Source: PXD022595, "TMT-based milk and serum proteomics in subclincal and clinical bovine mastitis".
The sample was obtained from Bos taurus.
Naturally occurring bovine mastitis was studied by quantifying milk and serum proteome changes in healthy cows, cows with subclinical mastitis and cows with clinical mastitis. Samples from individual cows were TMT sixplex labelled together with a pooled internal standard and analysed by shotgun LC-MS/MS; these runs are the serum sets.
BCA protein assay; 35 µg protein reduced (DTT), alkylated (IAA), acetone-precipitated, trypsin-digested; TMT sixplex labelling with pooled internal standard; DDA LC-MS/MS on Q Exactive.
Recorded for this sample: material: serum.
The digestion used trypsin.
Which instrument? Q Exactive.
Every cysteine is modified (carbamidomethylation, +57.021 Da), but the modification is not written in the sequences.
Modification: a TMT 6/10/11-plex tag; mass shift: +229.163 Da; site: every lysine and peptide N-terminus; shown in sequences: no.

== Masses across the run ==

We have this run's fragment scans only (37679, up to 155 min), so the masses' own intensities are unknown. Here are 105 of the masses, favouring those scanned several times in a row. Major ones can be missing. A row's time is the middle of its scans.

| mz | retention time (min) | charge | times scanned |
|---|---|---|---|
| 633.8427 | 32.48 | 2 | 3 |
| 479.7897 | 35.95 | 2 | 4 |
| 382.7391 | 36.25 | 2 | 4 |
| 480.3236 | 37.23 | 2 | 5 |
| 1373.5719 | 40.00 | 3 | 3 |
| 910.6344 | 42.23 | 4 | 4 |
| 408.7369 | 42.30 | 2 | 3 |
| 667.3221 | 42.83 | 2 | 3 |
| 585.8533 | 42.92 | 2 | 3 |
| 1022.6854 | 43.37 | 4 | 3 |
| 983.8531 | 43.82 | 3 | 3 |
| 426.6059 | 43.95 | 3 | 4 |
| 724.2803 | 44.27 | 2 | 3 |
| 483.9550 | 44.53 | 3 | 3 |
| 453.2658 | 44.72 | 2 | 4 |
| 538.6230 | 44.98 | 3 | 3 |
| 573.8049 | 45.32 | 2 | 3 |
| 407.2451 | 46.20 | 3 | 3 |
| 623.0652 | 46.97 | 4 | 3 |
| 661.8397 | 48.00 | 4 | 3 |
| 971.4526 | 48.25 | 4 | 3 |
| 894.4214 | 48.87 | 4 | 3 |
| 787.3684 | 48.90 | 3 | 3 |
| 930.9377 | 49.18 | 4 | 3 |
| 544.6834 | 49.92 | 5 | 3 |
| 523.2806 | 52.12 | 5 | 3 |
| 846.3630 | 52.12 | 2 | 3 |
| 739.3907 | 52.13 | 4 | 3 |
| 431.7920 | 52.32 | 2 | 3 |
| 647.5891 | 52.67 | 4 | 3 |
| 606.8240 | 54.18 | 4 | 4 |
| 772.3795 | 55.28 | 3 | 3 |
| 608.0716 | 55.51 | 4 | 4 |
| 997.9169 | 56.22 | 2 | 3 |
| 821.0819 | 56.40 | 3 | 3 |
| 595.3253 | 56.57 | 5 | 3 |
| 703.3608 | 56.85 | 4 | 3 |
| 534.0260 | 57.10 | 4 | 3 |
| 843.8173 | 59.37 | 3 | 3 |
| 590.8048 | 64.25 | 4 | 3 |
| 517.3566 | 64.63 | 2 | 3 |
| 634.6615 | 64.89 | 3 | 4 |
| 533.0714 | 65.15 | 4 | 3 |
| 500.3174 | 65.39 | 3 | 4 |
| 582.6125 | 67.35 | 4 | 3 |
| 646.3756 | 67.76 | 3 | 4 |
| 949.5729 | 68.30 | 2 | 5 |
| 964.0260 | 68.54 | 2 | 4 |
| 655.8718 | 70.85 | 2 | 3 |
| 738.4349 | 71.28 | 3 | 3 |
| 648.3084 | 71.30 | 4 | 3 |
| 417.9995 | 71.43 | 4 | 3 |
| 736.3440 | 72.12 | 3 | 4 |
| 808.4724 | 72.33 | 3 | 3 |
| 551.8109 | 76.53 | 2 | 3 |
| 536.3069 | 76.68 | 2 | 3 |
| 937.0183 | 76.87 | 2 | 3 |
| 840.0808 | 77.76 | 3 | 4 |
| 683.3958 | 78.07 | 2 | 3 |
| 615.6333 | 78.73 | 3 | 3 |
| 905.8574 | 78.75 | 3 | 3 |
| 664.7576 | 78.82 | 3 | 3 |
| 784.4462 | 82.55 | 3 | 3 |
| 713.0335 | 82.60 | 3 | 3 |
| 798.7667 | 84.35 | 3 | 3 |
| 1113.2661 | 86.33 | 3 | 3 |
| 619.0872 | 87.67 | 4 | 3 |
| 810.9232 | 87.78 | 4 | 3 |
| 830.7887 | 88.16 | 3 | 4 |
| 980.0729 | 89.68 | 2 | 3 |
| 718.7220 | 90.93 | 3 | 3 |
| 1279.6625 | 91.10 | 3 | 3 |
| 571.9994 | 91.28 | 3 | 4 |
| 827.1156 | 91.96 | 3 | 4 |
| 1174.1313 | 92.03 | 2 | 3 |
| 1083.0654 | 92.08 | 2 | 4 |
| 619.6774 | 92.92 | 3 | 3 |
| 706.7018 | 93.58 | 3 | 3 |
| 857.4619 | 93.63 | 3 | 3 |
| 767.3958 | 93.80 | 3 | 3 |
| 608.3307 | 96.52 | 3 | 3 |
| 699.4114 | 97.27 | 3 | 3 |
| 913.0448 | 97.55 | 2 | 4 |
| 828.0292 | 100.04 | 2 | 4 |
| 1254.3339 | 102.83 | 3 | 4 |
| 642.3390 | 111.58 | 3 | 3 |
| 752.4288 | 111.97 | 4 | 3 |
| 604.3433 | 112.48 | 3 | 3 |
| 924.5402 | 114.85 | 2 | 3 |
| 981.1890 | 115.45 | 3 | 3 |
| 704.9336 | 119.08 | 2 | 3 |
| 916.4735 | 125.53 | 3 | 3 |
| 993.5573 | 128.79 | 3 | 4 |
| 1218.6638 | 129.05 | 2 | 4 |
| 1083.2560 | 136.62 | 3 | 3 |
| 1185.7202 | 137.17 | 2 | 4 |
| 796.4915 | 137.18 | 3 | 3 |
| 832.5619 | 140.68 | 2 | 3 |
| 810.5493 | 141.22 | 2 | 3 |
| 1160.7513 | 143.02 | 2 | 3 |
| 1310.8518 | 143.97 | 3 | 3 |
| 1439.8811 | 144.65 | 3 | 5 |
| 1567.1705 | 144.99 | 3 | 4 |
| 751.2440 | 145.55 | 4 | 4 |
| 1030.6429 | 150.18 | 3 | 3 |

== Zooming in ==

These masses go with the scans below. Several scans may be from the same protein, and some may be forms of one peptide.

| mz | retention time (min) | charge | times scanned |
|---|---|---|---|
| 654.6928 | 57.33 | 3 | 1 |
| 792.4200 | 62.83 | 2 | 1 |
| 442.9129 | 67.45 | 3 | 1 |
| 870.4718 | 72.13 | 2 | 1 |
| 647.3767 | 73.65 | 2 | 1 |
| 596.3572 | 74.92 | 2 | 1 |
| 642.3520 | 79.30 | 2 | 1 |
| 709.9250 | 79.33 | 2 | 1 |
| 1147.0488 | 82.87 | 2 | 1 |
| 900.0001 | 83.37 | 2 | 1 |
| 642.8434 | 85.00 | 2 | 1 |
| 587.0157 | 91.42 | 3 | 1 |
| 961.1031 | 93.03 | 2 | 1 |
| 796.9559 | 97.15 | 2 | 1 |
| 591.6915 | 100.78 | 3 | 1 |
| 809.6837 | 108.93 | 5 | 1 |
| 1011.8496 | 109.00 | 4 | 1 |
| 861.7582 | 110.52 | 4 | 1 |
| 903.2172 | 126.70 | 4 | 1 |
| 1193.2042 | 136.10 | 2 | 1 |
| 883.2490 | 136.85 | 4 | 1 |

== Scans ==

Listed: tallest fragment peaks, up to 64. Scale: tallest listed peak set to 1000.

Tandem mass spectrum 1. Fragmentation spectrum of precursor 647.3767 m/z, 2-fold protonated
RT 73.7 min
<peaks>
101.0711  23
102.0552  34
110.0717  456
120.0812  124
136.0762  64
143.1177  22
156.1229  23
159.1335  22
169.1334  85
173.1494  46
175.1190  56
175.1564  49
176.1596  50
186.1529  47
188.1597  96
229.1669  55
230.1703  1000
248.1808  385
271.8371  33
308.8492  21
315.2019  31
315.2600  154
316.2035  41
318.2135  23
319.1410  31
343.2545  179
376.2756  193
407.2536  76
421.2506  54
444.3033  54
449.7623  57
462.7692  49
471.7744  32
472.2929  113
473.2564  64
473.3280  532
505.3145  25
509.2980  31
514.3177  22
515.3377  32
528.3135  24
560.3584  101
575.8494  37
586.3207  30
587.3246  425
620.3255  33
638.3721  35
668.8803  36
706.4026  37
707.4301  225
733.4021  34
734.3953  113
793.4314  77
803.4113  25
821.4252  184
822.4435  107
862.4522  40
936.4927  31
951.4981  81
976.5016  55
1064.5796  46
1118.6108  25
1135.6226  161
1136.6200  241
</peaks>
Peptide: LEDFSPK, 99%
From: Leucine rich alpha-2-glycoprotein 1 (LRG1, A0AAA9TBW3)
Identified fragments:
y1+ 376.28
y2+ 473.33
y3+ 560.36
y4+ 707.43
y6+ 951.50
b1+ 343.25
b2+ 472.29
b3+ 587.32
b4+ 734.40
b5+ 821.43
b5-H2O+ 803.41
a1+ 315.26
a2+ 444.30
a5+ 793.43
p-H2O++ 638.37
immonium E 102.06
immonium F 120.08
intact tag 230.17

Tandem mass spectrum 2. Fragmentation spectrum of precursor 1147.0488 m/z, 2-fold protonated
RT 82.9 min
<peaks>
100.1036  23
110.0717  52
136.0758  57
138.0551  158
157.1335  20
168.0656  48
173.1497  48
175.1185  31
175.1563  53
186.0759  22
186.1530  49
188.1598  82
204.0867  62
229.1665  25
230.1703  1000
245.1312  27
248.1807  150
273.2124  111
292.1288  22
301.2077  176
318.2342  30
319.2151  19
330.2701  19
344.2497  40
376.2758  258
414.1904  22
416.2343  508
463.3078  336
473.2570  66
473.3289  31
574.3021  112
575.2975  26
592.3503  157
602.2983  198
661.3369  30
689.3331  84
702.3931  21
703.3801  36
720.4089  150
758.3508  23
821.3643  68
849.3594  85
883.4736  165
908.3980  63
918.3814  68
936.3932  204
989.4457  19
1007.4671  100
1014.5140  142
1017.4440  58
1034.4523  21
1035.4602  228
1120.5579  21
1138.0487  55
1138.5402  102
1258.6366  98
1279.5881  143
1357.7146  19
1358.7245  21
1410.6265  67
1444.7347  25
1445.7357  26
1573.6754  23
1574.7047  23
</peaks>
Peptide: ADGESCSVLMMYQESK, 99%
From: Antithrombin-III (SERPINC1, P41361)
Identified fragments:
y1+ 376.28
y2+ 463.31
y3+ 592.35
y4+ 720.41
y5+ 883.47
y6+ 1014.51
y8+ 1258.64
y9+ 1357.71
y10+ 1444.73
b1+ 301.21
b2+ 416.23
b3+ 473.26
b4+ 602.30
b5+ 689.33
b6+ 849.36
b7+ 936.39
b8+ 1035.46
b10+ 1279.59
b11+ 1410.63
y4-H2O+ 702.39
y4-NH3+ 703.38
b7-H2O+ 918.38
b8-H2O+ 1017.44
a1+ 273.21
a4+ 574.30
a5+ 661.34
a6+ 821.36
a7+ 908.40
a8+ 1007.47
p-H2O++ 1138.05
p-NH3++ 1138.54
LM internal 245.13
YQ internal 292.13
immonium Y 136.08
intact tag 230.17
y9+ 13C 1358.72
y10+ 13C 1445.74

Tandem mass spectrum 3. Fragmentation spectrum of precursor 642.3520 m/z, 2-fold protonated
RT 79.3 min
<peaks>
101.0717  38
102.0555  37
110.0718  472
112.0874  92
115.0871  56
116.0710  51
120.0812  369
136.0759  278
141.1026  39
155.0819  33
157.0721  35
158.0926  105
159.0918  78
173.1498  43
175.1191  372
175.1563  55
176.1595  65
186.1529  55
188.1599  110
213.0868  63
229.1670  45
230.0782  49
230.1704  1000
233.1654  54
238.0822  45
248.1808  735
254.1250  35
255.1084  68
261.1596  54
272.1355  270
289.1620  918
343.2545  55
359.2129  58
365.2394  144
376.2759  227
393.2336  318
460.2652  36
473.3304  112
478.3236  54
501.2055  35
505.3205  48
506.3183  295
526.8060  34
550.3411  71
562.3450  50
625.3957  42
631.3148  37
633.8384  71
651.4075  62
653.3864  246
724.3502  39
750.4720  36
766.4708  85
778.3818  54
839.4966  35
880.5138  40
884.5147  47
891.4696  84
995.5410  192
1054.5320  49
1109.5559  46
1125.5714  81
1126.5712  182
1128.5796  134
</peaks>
Peptide: YLFLNDNR, 99%
From: Leucine rich alpha-2-glycoprotein 1 (LRG1, A0AAA9TBW3)
Identified fragments:
y1+ 175.12
y2+ 289.16
y5+ 631.31
y6+ 778.38
y7+ 891.47
b1+ 393.23
b2+ 506.32
b3+ 653.39
b4+ 766.47
b5+ 880.51
b6+ 995.54
y1-NH3+ 158.09
y2-NH3+ 272.14
y4-NH3+ 501.21
a1+ 365.24
a2+ 478.32
a3+ 625.40
p-NH3++ 633.84
ND internal 230.08
LF-CO internal 233.17
LF internal 261.16
immonium R-NH3 112.09
immonium F 120.08
immonium Y 136.08
intact tag 230.17

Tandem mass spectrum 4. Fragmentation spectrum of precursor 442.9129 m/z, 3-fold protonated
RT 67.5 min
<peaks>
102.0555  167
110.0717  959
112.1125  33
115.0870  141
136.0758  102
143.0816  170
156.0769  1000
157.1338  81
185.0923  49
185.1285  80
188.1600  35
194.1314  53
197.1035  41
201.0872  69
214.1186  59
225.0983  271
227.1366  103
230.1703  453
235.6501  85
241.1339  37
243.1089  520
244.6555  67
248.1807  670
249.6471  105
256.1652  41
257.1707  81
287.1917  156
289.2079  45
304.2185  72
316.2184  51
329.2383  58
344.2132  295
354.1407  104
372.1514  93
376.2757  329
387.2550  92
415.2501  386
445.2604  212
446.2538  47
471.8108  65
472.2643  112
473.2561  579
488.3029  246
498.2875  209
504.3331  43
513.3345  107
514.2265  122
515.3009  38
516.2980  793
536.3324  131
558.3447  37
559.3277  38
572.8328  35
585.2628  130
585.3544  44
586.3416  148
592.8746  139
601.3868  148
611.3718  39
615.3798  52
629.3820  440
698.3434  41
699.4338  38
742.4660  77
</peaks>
Peptide: GQTLLAAAESH, 99%
From: Leucine rich alpha-2-glycoprotein 1 (LRG1, A0AAA9TBW3)
Identified fragments:
y1+ 156.08
y2+ 243.11
y3+ 372.15
y5+ 514.23
y6+ 585.26
y7+ 698.34
b1+ 287.19
b2+ 415.25
b3+ 516.30
b4+ 629.38
b5+ 742.47
y2-H2O+ 225.10
y3-H2O+ 354.14
b3-H2O+ 498.29
b4-H2O+ 611.37
a2+ 387.26
a3+ 488.30
a4+ 601.39
AA-CO internal 115.09
AA internal 143.08
LA-CO internal 157.13
LA internal 185.13
AE internal 201.09
AAA internal 214.12
LAA internal 256.17
immonium E 102.06
immonium H 110.07
intact tag 230.17

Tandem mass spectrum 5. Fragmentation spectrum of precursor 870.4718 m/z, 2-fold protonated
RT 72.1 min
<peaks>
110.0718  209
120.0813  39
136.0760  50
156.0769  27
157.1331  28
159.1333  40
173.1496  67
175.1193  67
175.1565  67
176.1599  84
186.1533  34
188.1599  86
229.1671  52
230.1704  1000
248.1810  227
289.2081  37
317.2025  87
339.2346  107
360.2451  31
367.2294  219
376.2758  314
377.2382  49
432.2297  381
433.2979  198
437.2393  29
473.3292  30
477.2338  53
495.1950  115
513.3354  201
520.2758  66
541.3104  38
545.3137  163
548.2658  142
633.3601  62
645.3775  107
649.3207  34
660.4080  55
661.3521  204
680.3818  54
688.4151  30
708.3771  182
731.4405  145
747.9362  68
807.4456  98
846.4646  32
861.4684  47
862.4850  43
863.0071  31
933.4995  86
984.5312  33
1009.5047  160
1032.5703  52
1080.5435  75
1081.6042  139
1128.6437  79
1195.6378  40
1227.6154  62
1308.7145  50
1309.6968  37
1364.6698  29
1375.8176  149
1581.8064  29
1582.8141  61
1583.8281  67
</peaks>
Peptide: SDLYVSDAFHK, 99%
From: Antithrombin-III (SERPINC1, P41361)
Identified fragments:
y1+ 376.28
y2+ 513.34
y3+ 660.41
y4+ 731.44
y5+ 846.46
y6+ 933.50
y7+ 1032.57
y8+ 1195.64
y9+ 1308.71
b1+ 317.20
b2+ 432.23
b3+ 545.31
b4+ 708.38
b5+ 807.45
b7+ 1009.50
b8+ 1080.54
b9+ 1227.62
b10+ 1364.67
a1+ 289.21
a4+ 680.38
p-H2O++ 861.47
immonium H 110.07
immonium F 120.08
immonium Y 136.08
intact tag 230.17

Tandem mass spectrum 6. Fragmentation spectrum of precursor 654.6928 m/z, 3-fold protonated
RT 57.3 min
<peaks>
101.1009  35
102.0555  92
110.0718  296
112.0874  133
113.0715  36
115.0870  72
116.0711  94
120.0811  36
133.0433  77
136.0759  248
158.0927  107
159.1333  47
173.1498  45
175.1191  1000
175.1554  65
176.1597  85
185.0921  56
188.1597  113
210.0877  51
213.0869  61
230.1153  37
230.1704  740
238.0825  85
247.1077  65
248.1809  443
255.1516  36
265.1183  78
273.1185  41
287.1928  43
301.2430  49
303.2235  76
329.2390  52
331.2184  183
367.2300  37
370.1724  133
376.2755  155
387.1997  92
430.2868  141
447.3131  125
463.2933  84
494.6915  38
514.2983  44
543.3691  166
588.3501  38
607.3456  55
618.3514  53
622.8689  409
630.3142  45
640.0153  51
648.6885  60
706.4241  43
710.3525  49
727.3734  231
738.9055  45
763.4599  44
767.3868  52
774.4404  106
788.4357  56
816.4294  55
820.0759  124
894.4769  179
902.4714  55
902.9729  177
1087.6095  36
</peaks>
Peptide: TIVYGTTNRPSGVPDR, 75%; else none of these, 25%
Identified fragments:
y1+ 175.12
y3+ 387.20
y6+ 630.31
y7+ 727.37
y13++ 710.35
y15++ 816.43
b1+ 331.22
b3+ 543.37
b5+ 763.46
b9++ 618.35
b12++ 738.91
b13++ 788.44
b15++ 894.48
y1-NH3+ 158.09
y2-NH3+ 273.12
y3-NH3+ 370.17
a1+ 303.22
p-H2O+++ 648.69
immonium R-NH3 112.09
immonium Y 136.08
intact tag 230.17

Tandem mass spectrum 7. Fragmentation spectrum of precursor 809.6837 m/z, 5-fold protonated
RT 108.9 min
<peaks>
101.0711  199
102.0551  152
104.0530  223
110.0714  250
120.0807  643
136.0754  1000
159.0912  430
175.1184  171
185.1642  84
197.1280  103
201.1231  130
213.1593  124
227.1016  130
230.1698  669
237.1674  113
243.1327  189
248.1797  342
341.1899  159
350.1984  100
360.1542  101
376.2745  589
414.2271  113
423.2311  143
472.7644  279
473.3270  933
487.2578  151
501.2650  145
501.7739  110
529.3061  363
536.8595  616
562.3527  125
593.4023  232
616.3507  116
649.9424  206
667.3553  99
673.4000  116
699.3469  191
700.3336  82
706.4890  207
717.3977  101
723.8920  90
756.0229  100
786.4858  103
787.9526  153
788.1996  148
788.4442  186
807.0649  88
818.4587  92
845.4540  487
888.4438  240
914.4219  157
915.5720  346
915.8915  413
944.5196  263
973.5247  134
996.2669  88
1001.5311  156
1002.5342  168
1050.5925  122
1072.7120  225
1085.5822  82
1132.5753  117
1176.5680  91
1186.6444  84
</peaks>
Peptide: VAESTQVLELPFKGDDITMVLILPKLEK with an M+1 precursor, 90%
From: Antithrombin-III (SERPINC1, P41361)
Identified fragments:
y1+ 376.27
y5+ 1072.71
y5++ 536.86
y6++ 593.40
y7++ 649.94
y8++ 706.49
y9++ 756.02
y20+++ 996.27
b4+ 616.35
b5+ 717.40
b6+ 845.45
b7+ 944.52
b9+ 1186.64
b16-H2O++ 1085.58
ELPF internal 487.26
FKG internal 562.35
immonium Q 101.07
immonium E 102.06
immonium M 104.05
immonium F 120.08
intact tag 230.17

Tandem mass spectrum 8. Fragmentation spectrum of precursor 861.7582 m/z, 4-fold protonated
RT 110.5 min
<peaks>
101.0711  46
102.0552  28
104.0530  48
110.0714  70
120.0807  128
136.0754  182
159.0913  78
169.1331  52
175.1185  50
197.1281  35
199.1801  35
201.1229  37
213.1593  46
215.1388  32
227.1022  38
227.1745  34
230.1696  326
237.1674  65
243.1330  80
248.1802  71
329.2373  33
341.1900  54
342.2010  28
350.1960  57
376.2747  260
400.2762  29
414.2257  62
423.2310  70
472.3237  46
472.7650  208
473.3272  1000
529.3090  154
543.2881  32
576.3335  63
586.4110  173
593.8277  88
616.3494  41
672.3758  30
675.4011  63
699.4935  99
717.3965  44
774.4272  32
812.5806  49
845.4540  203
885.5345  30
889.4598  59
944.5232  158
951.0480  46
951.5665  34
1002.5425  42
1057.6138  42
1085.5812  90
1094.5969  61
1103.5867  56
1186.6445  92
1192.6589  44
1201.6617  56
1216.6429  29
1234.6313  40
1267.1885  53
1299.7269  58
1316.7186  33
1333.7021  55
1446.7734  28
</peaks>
Peptide: VAESTQVLELPFKGDDITMVLILPK, 99%
From: Antithrombin-III (SERPINC1, P41361)
Identified fragments:
y1+ 376.27
y2+ 473.33
y2++ 237.17
y3+ 586.41
y4+ 699.49
y5+ 812.58
b1+ 329.24
b2+ 400.28
b4+ 616.35
b5+ 717.40
b6+ 845.45
b7+ 944.52
b8+ 1057.61
b9+ 1186.64
b10+ 1299.73
b13++ 951.05
b16++ 1094.60
b18++ 1201.66
b19++ 1267.19
b20++ 1316.72
b16-H2O++ 1085.58
b18-H2O++ 1192.66
IT-H2O internal 197.13
LI-CO internal 199.18
VL internal 213.16
IT internal 215.14
LI internal 227.17
LE internal 243.13
VLE internal 342.20
PFKGDD internal 889.46
immonium Q 101.07
immonium E 102.06
immonium M 104.05
immonium F 120.08
intact tag 230.17

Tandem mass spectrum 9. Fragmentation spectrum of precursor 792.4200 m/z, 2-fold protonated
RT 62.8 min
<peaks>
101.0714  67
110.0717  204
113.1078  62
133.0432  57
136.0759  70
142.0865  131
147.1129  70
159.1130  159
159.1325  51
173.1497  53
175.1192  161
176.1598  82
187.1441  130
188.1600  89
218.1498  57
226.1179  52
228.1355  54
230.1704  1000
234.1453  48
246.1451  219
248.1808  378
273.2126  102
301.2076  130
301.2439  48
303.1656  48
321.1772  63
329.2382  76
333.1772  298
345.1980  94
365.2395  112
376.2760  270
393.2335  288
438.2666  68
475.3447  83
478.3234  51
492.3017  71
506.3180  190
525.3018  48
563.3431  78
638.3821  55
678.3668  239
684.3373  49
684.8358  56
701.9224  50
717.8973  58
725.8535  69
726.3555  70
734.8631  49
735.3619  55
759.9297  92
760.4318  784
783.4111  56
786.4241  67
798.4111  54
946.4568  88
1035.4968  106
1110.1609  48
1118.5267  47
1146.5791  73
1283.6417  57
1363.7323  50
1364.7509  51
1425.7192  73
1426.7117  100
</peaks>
Peptide: AHSLCPQLLCR, 85%; else none of these, 15%
From: Apolipoprotein C-IV (APOC4, Q3SYR5)
Identified fragments:
y1+ 175.12
y5++ 345.20
y6+ 786.42
y7+ 946.46
y9+ 1146.58
y10+ 1283.64
b1+ 301.21
b2+ 438.27
b3+ 525.30
b4+ 638.38
b5+ 798.41
a1+ 273.21
p-H2O++ 783.41
immonium Q 101.07
immonium H 110.07
immonium C(cam) 133.04
intact tag 230.17

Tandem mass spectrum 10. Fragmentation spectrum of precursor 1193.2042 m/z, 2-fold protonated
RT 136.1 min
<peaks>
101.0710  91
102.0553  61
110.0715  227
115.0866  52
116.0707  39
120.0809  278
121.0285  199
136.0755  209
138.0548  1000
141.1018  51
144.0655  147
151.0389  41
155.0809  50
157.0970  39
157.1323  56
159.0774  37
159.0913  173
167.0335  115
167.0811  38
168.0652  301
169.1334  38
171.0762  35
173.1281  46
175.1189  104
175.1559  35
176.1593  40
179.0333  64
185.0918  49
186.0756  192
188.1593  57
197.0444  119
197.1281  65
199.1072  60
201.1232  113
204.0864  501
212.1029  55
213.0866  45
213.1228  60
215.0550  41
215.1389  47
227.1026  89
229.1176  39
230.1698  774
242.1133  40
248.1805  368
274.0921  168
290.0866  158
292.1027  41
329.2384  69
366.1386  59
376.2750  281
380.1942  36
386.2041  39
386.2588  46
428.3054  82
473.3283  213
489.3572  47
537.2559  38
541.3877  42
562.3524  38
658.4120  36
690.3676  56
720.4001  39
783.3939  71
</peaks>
Peptide: unknown

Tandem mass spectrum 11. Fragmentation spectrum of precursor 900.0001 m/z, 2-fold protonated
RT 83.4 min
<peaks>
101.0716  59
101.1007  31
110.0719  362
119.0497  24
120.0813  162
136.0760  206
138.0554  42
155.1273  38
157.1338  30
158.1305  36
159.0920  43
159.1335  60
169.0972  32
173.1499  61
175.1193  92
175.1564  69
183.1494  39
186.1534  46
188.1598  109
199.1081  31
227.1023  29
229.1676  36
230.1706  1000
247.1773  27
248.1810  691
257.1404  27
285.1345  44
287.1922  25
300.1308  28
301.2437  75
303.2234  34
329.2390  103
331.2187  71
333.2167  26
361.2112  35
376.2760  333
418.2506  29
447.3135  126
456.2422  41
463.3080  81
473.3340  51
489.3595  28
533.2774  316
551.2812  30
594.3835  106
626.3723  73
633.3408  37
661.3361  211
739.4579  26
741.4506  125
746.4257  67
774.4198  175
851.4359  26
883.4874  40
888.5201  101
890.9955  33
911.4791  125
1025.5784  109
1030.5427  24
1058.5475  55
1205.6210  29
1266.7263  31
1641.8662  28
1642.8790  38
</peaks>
Peptide: TSDQIHFFFAK, 99%
From: Antithrombin-III (SERPINC1, P41361)
Identified fragments:
y1+ 376.28
y2+ 447.31
y3+ 594.38
y4+ 741.45
y5+ 888.52
y6+ 1025.58
y8+ 1266.73
b1+ 331.22
b2+ 418.25
b3+ 533.28
b4+ 661.34
b5+ 774.42
b6+ 911.48
b6++ 456.24
b7+ 1058.55
b8+ 1205.62
a1+ 303.22
a4+ 633.34
a5+ 746.43
a6+ 883.49
p-H2O++ 891.00
HF-CO internal 257.14
HF internal 285.13
immonium Q 101.07
immonium H 110.07
immonium F 120.08
intact tag 230.17

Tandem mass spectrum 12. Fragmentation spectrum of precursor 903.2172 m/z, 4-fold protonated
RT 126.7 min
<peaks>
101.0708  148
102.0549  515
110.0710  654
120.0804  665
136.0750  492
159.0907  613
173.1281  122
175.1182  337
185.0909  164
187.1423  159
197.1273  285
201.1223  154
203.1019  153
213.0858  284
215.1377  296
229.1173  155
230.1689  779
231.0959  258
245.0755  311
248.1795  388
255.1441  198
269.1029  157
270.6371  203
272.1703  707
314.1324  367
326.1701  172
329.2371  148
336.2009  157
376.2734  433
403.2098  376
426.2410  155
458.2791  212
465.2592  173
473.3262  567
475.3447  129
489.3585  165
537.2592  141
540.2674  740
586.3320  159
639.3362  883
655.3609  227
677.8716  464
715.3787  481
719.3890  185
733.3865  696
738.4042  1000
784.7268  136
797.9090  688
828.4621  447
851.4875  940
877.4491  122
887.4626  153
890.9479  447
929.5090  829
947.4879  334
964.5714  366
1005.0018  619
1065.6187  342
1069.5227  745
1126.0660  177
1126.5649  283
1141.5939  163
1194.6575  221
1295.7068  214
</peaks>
Peptide: VEQELTPDM(ox)LQEWLDELTETLLVVHMPR, 95%
From: Antithrombin-III (SERPINC1, P41361)
Identified fragments:
y1+ 175.12
y2+ 272.17
y3+ 403.21
y4+ 540.27
y4++ 270.64
y5+ 639.34
y6+ 738.40
y7+ 851.49
y8+ 964.57
y9+ 1065.62
y10+ 1194.66
y11+ 1295.71
b1+ 329.24
b2+ 458.28
b3+ 586.33
b4+ 715.38
b5+ 828.46
b6+ 929.51
b8+ 1141.59
y2-NH3+ 255.14
PD-CO internal 185.09
LT-CO internal 187.14
LT-H2O internal 197.13
LD-CO internal 201.12
TE-CO internal 203.10
PD internal 213.09
LT internal 215.14
LD internal 229.12
TE internal 231.10
DE internal 245.08
HM internal 269.10
TPD internal 314.13
VVH internal 336.20
immonium Q 101.07
immonium E 102.05
immonium H 110.07
immonium W 159.09
intact tag 230.17

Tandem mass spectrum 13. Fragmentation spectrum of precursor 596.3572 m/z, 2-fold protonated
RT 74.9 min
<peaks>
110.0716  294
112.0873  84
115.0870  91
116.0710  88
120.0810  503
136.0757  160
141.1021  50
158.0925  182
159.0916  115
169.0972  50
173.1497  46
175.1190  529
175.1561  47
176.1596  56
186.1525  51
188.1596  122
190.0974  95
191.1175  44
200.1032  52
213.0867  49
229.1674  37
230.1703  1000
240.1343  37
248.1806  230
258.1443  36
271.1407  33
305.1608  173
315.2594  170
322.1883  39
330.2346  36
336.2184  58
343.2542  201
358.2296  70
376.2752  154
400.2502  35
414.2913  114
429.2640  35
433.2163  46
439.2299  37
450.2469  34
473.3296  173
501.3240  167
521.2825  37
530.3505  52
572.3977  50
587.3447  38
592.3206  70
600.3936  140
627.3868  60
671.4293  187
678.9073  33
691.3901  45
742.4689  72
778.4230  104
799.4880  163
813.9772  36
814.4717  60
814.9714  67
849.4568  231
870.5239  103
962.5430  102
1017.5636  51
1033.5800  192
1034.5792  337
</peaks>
Peptide: LASVAAGAFR, 99%
From: Leucine rich alpha-2-glycoprotein 1 (LRG1, A0AAA9TBW3)
Identified fragments:
y1+ 175.12
y2+ 322.19
y4+ 450.25
y5+ 521.28
y6+ 592.32
y7+ 691.39
y8+ 778.42
y9+ 849.46
b1+ 343.25
b2+ 414.29
b3+ 501.32
b4+ 600.39
b5+ 671.43
b6+ 742.47
b7+ 799.49
b8+ 870.52
y1-NH3+ 158.09
y2-NH3+ 305.16
y4-NH3+ 433.22
a1+ 315.26
a3+ 473.33
a4+ 572.40
p-H2O++ 587.34
AAG internal 200.10
ASV-H2O internal 240.13
ASV internal 258.14
AAGA internal 271.14
immonium R-NH3 112.09
immonium F 120.08
intact tag 230.17

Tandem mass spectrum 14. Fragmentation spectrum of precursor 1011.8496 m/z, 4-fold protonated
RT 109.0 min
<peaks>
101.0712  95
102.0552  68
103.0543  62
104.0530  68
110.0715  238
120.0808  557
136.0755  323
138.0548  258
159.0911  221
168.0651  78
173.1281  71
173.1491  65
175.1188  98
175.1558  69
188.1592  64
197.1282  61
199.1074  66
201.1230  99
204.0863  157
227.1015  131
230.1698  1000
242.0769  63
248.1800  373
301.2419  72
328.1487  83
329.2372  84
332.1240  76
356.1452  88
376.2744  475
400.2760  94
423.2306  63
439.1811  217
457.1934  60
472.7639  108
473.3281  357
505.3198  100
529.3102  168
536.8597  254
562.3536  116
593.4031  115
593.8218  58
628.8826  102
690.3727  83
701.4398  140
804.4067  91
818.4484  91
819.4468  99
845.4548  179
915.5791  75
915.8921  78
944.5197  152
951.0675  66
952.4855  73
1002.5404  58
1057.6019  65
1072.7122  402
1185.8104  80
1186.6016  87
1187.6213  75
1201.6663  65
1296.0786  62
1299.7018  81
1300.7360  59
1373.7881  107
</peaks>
Peptide: VAESTQVLELPFKGDDITMVLILPKLEK with an M+1 precursor, 90%
From: Antithrombin-III (SERPINC1, P41361)
Identified fragments:
y1+ 376.27
y2+ 505.32
y5+ 1072.71
y5++ 536.86
y6+ 1185.81
y6++ 593.40
b1+ 329.24
b2+ 400.28
b3+ 529.31
b6+ 845.45
b7+ 944.52
b8+ 1057.60
b13++ 951.07
b18++ 1201.67
a1+ 301.24
FKG internal 562.35
immonium Q 101.07
immonium E 102.06
immonium M 104.05
immonium F 120.08
intact tag 230.17

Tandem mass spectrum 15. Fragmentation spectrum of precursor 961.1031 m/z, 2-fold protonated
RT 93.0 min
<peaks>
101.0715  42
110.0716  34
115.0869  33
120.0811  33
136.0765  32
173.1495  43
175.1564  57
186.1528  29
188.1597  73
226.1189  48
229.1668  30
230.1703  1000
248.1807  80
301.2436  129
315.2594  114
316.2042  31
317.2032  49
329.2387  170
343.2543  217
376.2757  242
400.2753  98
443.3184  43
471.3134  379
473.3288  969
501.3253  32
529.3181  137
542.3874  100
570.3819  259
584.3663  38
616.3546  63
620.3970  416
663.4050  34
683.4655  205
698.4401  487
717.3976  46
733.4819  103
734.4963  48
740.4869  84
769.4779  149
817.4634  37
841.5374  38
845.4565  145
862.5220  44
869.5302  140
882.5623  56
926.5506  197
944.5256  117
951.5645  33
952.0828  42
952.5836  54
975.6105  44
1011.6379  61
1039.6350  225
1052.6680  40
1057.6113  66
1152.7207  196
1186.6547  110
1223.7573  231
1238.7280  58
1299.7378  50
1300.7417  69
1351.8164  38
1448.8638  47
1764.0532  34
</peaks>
Peptide: LQVLGEGLLAPQPK, 99%
From: Leucine rich alpha-2-glycoprotein 1 (LRG1, A0AAA9TBW3)
Identified fragments:
y1+ 376.28
y2+ 473.33
y4+ 698.44
y5+ 769.48
y6+ 882.56
y8+ 1052.67
y10+ 1238.73
y11+ 1351.82
b1+ 343.25
b2+ 471.31
b3+ 570.38
b4+ 683.47
b5+ 740.49
b6+ 869.53
b7+ 926.55
b8+ 1039.64
b9+ 1152.72
b10+ 1223.76
b12+ 1448.86
y3-NH3+ 584.37
a1+ 315.26
a2+ 443.32
a3+ 542.39
a6+ 841.54
a8+ 1011.64
p-NH3++ 952.58
PQ internal 226.12
immonium Q 101.07
intact tag 230.17

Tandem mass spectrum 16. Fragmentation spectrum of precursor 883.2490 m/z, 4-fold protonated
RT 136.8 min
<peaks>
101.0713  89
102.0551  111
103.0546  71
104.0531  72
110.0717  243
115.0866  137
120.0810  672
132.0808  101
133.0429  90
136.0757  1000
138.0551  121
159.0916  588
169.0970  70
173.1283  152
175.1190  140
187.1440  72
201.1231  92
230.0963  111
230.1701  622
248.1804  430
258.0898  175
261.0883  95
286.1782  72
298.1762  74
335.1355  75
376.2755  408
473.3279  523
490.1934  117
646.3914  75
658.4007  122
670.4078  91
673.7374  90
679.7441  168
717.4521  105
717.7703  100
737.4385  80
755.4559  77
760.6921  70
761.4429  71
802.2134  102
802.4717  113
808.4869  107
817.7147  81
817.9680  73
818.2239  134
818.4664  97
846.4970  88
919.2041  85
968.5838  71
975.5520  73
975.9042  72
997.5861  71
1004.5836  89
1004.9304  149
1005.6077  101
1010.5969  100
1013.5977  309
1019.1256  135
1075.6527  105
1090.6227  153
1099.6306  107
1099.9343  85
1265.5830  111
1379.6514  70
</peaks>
Peptide: ANRPFLVLIREVALNTIIFMGRVANPCVD with an M+2 precursor, 30%; else none of these, 70%
From: a variant or close relative of Antithrombin-III (SERPINC1, P41361), if the peptide is right
Identified fragments:
y4+ 490.19
y11+ 1265.58
b3++ 286.18
b15++ 968.58
b16++ 1019.13
b16+++ 679.74
b17++ 1075.65
b17+++ 717.45
b25+++ 1013.60
b7-NH3+ 1010.60
b13-NH3++ 846.50
immonium E 102.06
immonium M 104.05
immonium F 120.08
immonium C(cam) 133.04
intact tag 230.17

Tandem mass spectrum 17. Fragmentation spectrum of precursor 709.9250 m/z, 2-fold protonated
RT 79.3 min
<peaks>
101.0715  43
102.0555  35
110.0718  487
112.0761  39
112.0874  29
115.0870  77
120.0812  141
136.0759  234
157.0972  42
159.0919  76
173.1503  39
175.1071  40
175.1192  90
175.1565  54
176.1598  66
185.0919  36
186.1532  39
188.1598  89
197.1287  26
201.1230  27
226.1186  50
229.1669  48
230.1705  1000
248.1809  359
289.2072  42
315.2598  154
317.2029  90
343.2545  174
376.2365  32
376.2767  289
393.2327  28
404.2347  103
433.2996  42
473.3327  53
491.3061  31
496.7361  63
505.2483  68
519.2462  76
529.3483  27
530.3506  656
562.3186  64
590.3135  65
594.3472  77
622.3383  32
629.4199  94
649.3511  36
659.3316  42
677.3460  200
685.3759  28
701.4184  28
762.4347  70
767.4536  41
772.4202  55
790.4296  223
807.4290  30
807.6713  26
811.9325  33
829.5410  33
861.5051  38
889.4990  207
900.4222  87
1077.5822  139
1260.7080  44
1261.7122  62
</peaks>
Peptide: SSWSLVPGK, 99%
From: Apolipoprotein C-IV (APOC4, Q3SYR5)
Identified fragments:
y1+ 376.28
y2+ 433.30
y3+ 530.35
y4+ 629.42
y6+ 829.54
b1+ 317.20
b2+ 404.23
b3+ 590.31
b4+ 677.35
b5+ 790.43
b6+ 889.50
b4-H2O+ 659.33
b5-H2O+ 772.42
a1+ 289.21
a2+ 376.24
a3+ 562.32
a4+ 649.35
a5+ 762.43
a6+ 861.51
p-NH3++ 701.42
immonium W 159.09
intact tag 230.17

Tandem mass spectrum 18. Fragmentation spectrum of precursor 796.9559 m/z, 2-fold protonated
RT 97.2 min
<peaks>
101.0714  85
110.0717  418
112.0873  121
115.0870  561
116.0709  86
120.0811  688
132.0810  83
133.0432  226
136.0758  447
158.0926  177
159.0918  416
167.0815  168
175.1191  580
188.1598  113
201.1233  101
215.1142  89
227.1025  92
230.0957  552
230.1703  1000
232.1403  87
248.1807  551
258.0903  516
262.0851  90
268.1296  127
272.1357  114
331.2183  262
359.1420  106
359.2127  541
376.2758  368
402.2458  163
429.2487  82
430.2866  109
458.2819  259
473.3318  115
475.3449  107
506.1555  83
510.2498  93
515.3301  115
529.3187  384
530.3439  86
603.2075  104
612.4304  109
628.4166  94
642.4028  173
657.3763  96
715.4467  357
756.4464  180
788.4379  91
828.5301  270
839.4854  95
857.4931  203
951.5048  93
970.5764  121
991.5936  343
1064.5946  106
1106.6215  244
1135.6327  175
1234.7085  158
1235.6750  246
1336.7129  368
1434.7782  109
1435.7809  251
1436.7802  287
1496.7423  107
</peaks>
Peptide: EVALNTIIFMGR, 99%
From: Antithrombin-III (SERPINC1, P41361)
Identified fragments:
y1+ 175.12
y2+ 232.14
y4+ 510.25
y8+ 951.50
y9+ 1064.59
y10+ 1135.63
y11+ 1234.71
b1+ 359.21
b2+ 458.28
b3+ 529.32
b4+ 642.40
b5+ 756.45
b6+ 857.49
b7+ 970.58
y1-NH3+ 158.09
y2-NH3+ 215.11
b6-H2O+ 839.49
a1+ 331.22
a2+ 430.29
p-NH3++ 788.44
immonium R-NH3 112.09
immonium F 120.08
intact tag 230.17

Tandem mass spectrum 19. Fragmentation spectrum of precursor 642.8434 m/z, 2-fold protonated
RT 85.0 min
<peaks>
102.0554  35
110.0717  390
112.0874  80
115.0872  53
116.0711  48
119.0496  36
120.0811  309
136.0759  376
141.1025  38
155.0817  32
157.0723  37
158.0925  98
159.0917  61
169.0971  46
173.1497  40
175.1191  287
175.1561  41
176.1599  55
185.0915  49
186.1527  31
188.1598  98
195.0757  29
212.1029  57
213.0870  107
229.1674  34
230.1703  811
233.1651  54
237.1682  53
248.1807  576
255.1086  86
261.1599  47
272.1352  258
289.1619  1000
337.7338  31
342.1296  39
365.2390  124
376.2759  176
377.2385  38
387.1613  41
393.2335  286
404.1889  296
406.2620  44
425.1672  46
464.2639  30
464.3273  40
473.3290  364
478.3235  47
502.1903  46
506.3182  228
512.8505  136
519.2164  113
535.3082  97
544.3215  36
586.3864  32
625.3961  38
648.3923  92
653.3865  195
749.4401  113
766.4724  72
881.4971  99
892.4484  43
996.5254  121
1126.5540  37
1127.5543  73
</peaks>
Compared with scan 3, this peptide measures about 0.98 Da heavier. Shared peaks include scan 3's b1+, b2+, b3+, b4+, y1+ and y2+. Shifted by that mass: scan 3's b5+ to 881.50, b6+ to 996.53, y7+ to 892.45.
Peptide: YLFLN(deam)DNR, 99%
From: Leucine rich alpha-2-glycoprotein 1 (LRG1, A0AAA9TBW3)
Identified fragments:
y1+ 175.12
y2+ 289.16
y3+ 404.19
y4+ 519.22
y7+ 892.45
b1+ 393.23
b2+ 506.32
b3+ 653.39
b4+ 766.47
b5+ 881.50
b6+ 996.53
y1-NH3+ 158.09
y2-NH3+ 272.14
y3-NH3+ 387.16
y4-NH3+ 502.19
a1+ 365.24
a2+ 478.32
a3+ 625.40
LF-CO internal 233.17
LF internal 261.16
immonium R-NH3 112.09
immonium F 120.08
immonium Y 136.08
intact tag 230.17

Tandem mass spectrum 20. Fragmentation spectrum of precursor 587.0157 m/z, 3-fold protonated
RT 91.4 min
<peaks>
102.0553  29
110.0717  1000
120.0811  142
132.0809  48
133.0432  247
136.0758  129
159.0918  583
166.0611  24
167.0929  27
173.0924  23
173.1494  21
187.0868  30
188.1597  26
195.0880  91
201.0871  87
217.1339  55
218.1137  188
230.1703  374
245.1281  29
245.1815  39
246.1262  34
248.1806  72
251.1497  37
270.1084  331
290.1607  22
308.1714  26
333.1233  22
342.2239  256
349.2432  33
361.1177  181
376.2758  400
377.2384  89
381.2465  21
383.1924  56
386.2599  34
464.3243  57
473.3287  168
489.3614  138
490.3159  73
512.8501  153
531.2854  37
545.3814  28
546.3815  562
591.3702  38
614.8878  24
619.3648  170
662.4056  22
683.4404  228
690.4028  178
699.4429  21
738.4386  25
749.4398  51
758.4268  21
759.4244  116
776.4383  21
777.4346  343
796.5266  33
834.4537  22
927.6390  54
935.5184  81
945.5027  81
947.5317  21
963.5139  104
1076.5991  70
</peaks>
Peptide: FLEASWLHGLK, 99%
From: Leucine rich alpha-2-glycoprotein 1 (LRG1, A0AAA9TBW3)
Identified fragments:
y1+ 376.28
y2+ 489.36
y2++ 245.18
y3+ 546.38
y4+ 683.44
y4++ 342.22
y5+ 796.53
b1+ 377.24
b3+ 619.36
b4+ 690.40
b5+ 777.43
b6+ 963.51
b7+ 1076.60
b5-H2O+ 759.42
b6-H2O+ 945.50
a1+ 349.24
a3+ 591.37
a4+ 662.41
a5+ 749.44
a6+ 935.52
HG-CO internal 167.09
EA-CO internal 173.09
HG internal 195.09
EA internal 201.09
LH internal 251.15
LHG internal 308.17
immonium E 102.06
immonium H 110.07
immonium F 120.08
immonium W 159.09
intact tag 230.17

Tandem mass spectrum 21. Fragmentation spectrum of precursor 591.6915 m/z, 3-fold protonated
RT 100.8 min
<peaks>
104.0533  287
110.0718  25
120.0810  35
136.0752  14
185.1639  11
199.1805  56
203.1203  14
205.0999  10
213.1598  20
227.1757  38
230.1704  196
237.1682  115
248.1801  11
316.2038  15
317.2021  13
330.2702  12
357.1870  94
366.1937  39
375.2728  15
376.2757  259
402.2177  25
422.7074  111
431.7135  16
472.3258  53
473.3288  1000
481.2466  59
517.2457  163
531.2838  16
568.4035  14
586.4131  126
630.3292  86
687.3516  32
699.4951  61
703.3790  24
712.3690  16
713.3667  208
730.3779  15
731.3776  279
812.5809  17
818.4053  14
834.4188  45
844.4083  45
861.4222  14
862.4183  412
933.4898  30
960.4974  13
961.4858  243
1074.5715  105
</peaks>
Against scan 8, the neutral mass is about 1670.95 Da lighter. The peaks in common include that scan's y1+, y2+, y2++, y3+, y4+ and y5+.
Peptide: GDDITMVLILPK, 99%
From: Antithrombin-III (SERPINC1, P41361)
Identified fragments:
y1+ 376.28
y2+ 473.33
y2++ 237.17
y3+ 586.41
y4+ 699.50
y5+ 812.58
b2+ 402.22
b3+ 517.25
b4+ 630.33
b5+ 731.38
b6+ 862.42
b7+ 961.49
b8+ 1074.57
y3-H2O+ 568.40
b5-H2O+ 713.37
b6-H2O+ 844.41
a5+ 703.38
a6+ 834.42
a7+ 933.49
VL-CO internal 185.16
LI-CO internal 199.18
VL internal 213.16
LI internal 227.18
immonium M 104.05
intact tag 230.17

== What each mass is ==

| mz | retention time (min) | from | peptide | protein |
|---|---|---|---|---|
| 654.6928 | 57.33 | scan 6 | TIVYGTTNRPSGVPDR (uncertain) | - |
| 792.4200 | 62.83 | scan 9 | AHSLCPQLLCR | APOC4 |
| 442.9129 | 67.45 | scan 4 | GQTLLAAAESH | LRG1 |
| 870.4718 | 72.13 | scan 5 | SDLYVSDAFHK | SERPINC1 |
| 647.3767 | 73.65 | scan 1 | LEDFSPK | LRG1 |
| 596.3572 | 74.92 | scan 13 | LASVAAGAFR | LRG1 |
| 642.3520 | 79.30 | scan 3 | YLFLNDNR | LRG1 |
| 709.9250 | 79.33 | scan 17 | SSWSLVPGK | APOC4 |
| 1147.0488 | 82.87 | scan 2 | ADGESCSVLMMYQESK | SERPINC1 |
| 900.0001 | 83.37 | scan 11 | TSDQIHFFFAK | SERPINC1 |
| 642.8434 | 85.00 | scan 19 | YLFLN(deam)DNR | LRG1 |
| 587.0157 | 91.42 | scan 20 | FLEASWLHGLK | LRG1 |
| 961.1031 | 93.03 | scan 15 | LQVLGEGLLAPQPK | LRG1 |
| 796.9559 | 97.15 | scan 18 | EVALNTIIFMGR | SERPINC1 |
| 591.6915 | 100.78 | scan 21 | GDDITMVLILPK | SERPINC1 |
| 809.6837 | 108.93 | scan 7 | VAESTQVLELPFKGDDITMVLILPKLEK with an M+1 precursor | SERPINC1 |
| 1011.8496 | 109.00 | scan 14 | VAESTQVLELPFKGDDITMVLILPKLEK with an M+1 precursor | SERPINC1 |
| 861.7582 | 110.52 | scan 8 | VAESTQVLELPFKGDDITMVLILPK | SERPINC1 |
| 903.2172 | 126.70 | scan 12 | VEQELTPDM(ox)LQEWLDELTETLLVVHMPR | SERPINC1 |
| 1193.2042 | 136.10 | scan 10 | unknown | - |
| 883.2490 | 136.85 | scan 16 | ANRPFLVLIREVALNTIIFMGRVANPCVD with an M+2 precursor (only a guess) | a variant or close relative of SERPINC1, if the peptide is right |

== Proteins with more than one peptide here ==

- Scans 1, 3, 4, 13, 15, 19 and 20: 6 peptides of Leucine rich alpha-2-glycoprotein 1 (LRG1, A0AAA9TBW3). These scans cover residues 116-122, 166-176, 236-249, 252-269 and 349-359 of its 359 residues.
- Scans 2, 5, 7, 8, 11, 12, 14, 18 and 21: 8 peptides of Antithrombin-III (SERPINC1, P41361). These scans cover residues 148-158, 275-290, 296-323, 328-355, 393-403 and 447-458 of its 465 residues. Scan 16 may belong here too.
- Scans 9 and 17: 2 peptides of Apolipoprotein C-IV (APOC4, Q3SYR5). These scans cover residues 45-53 and 112-122 of its 127 residues.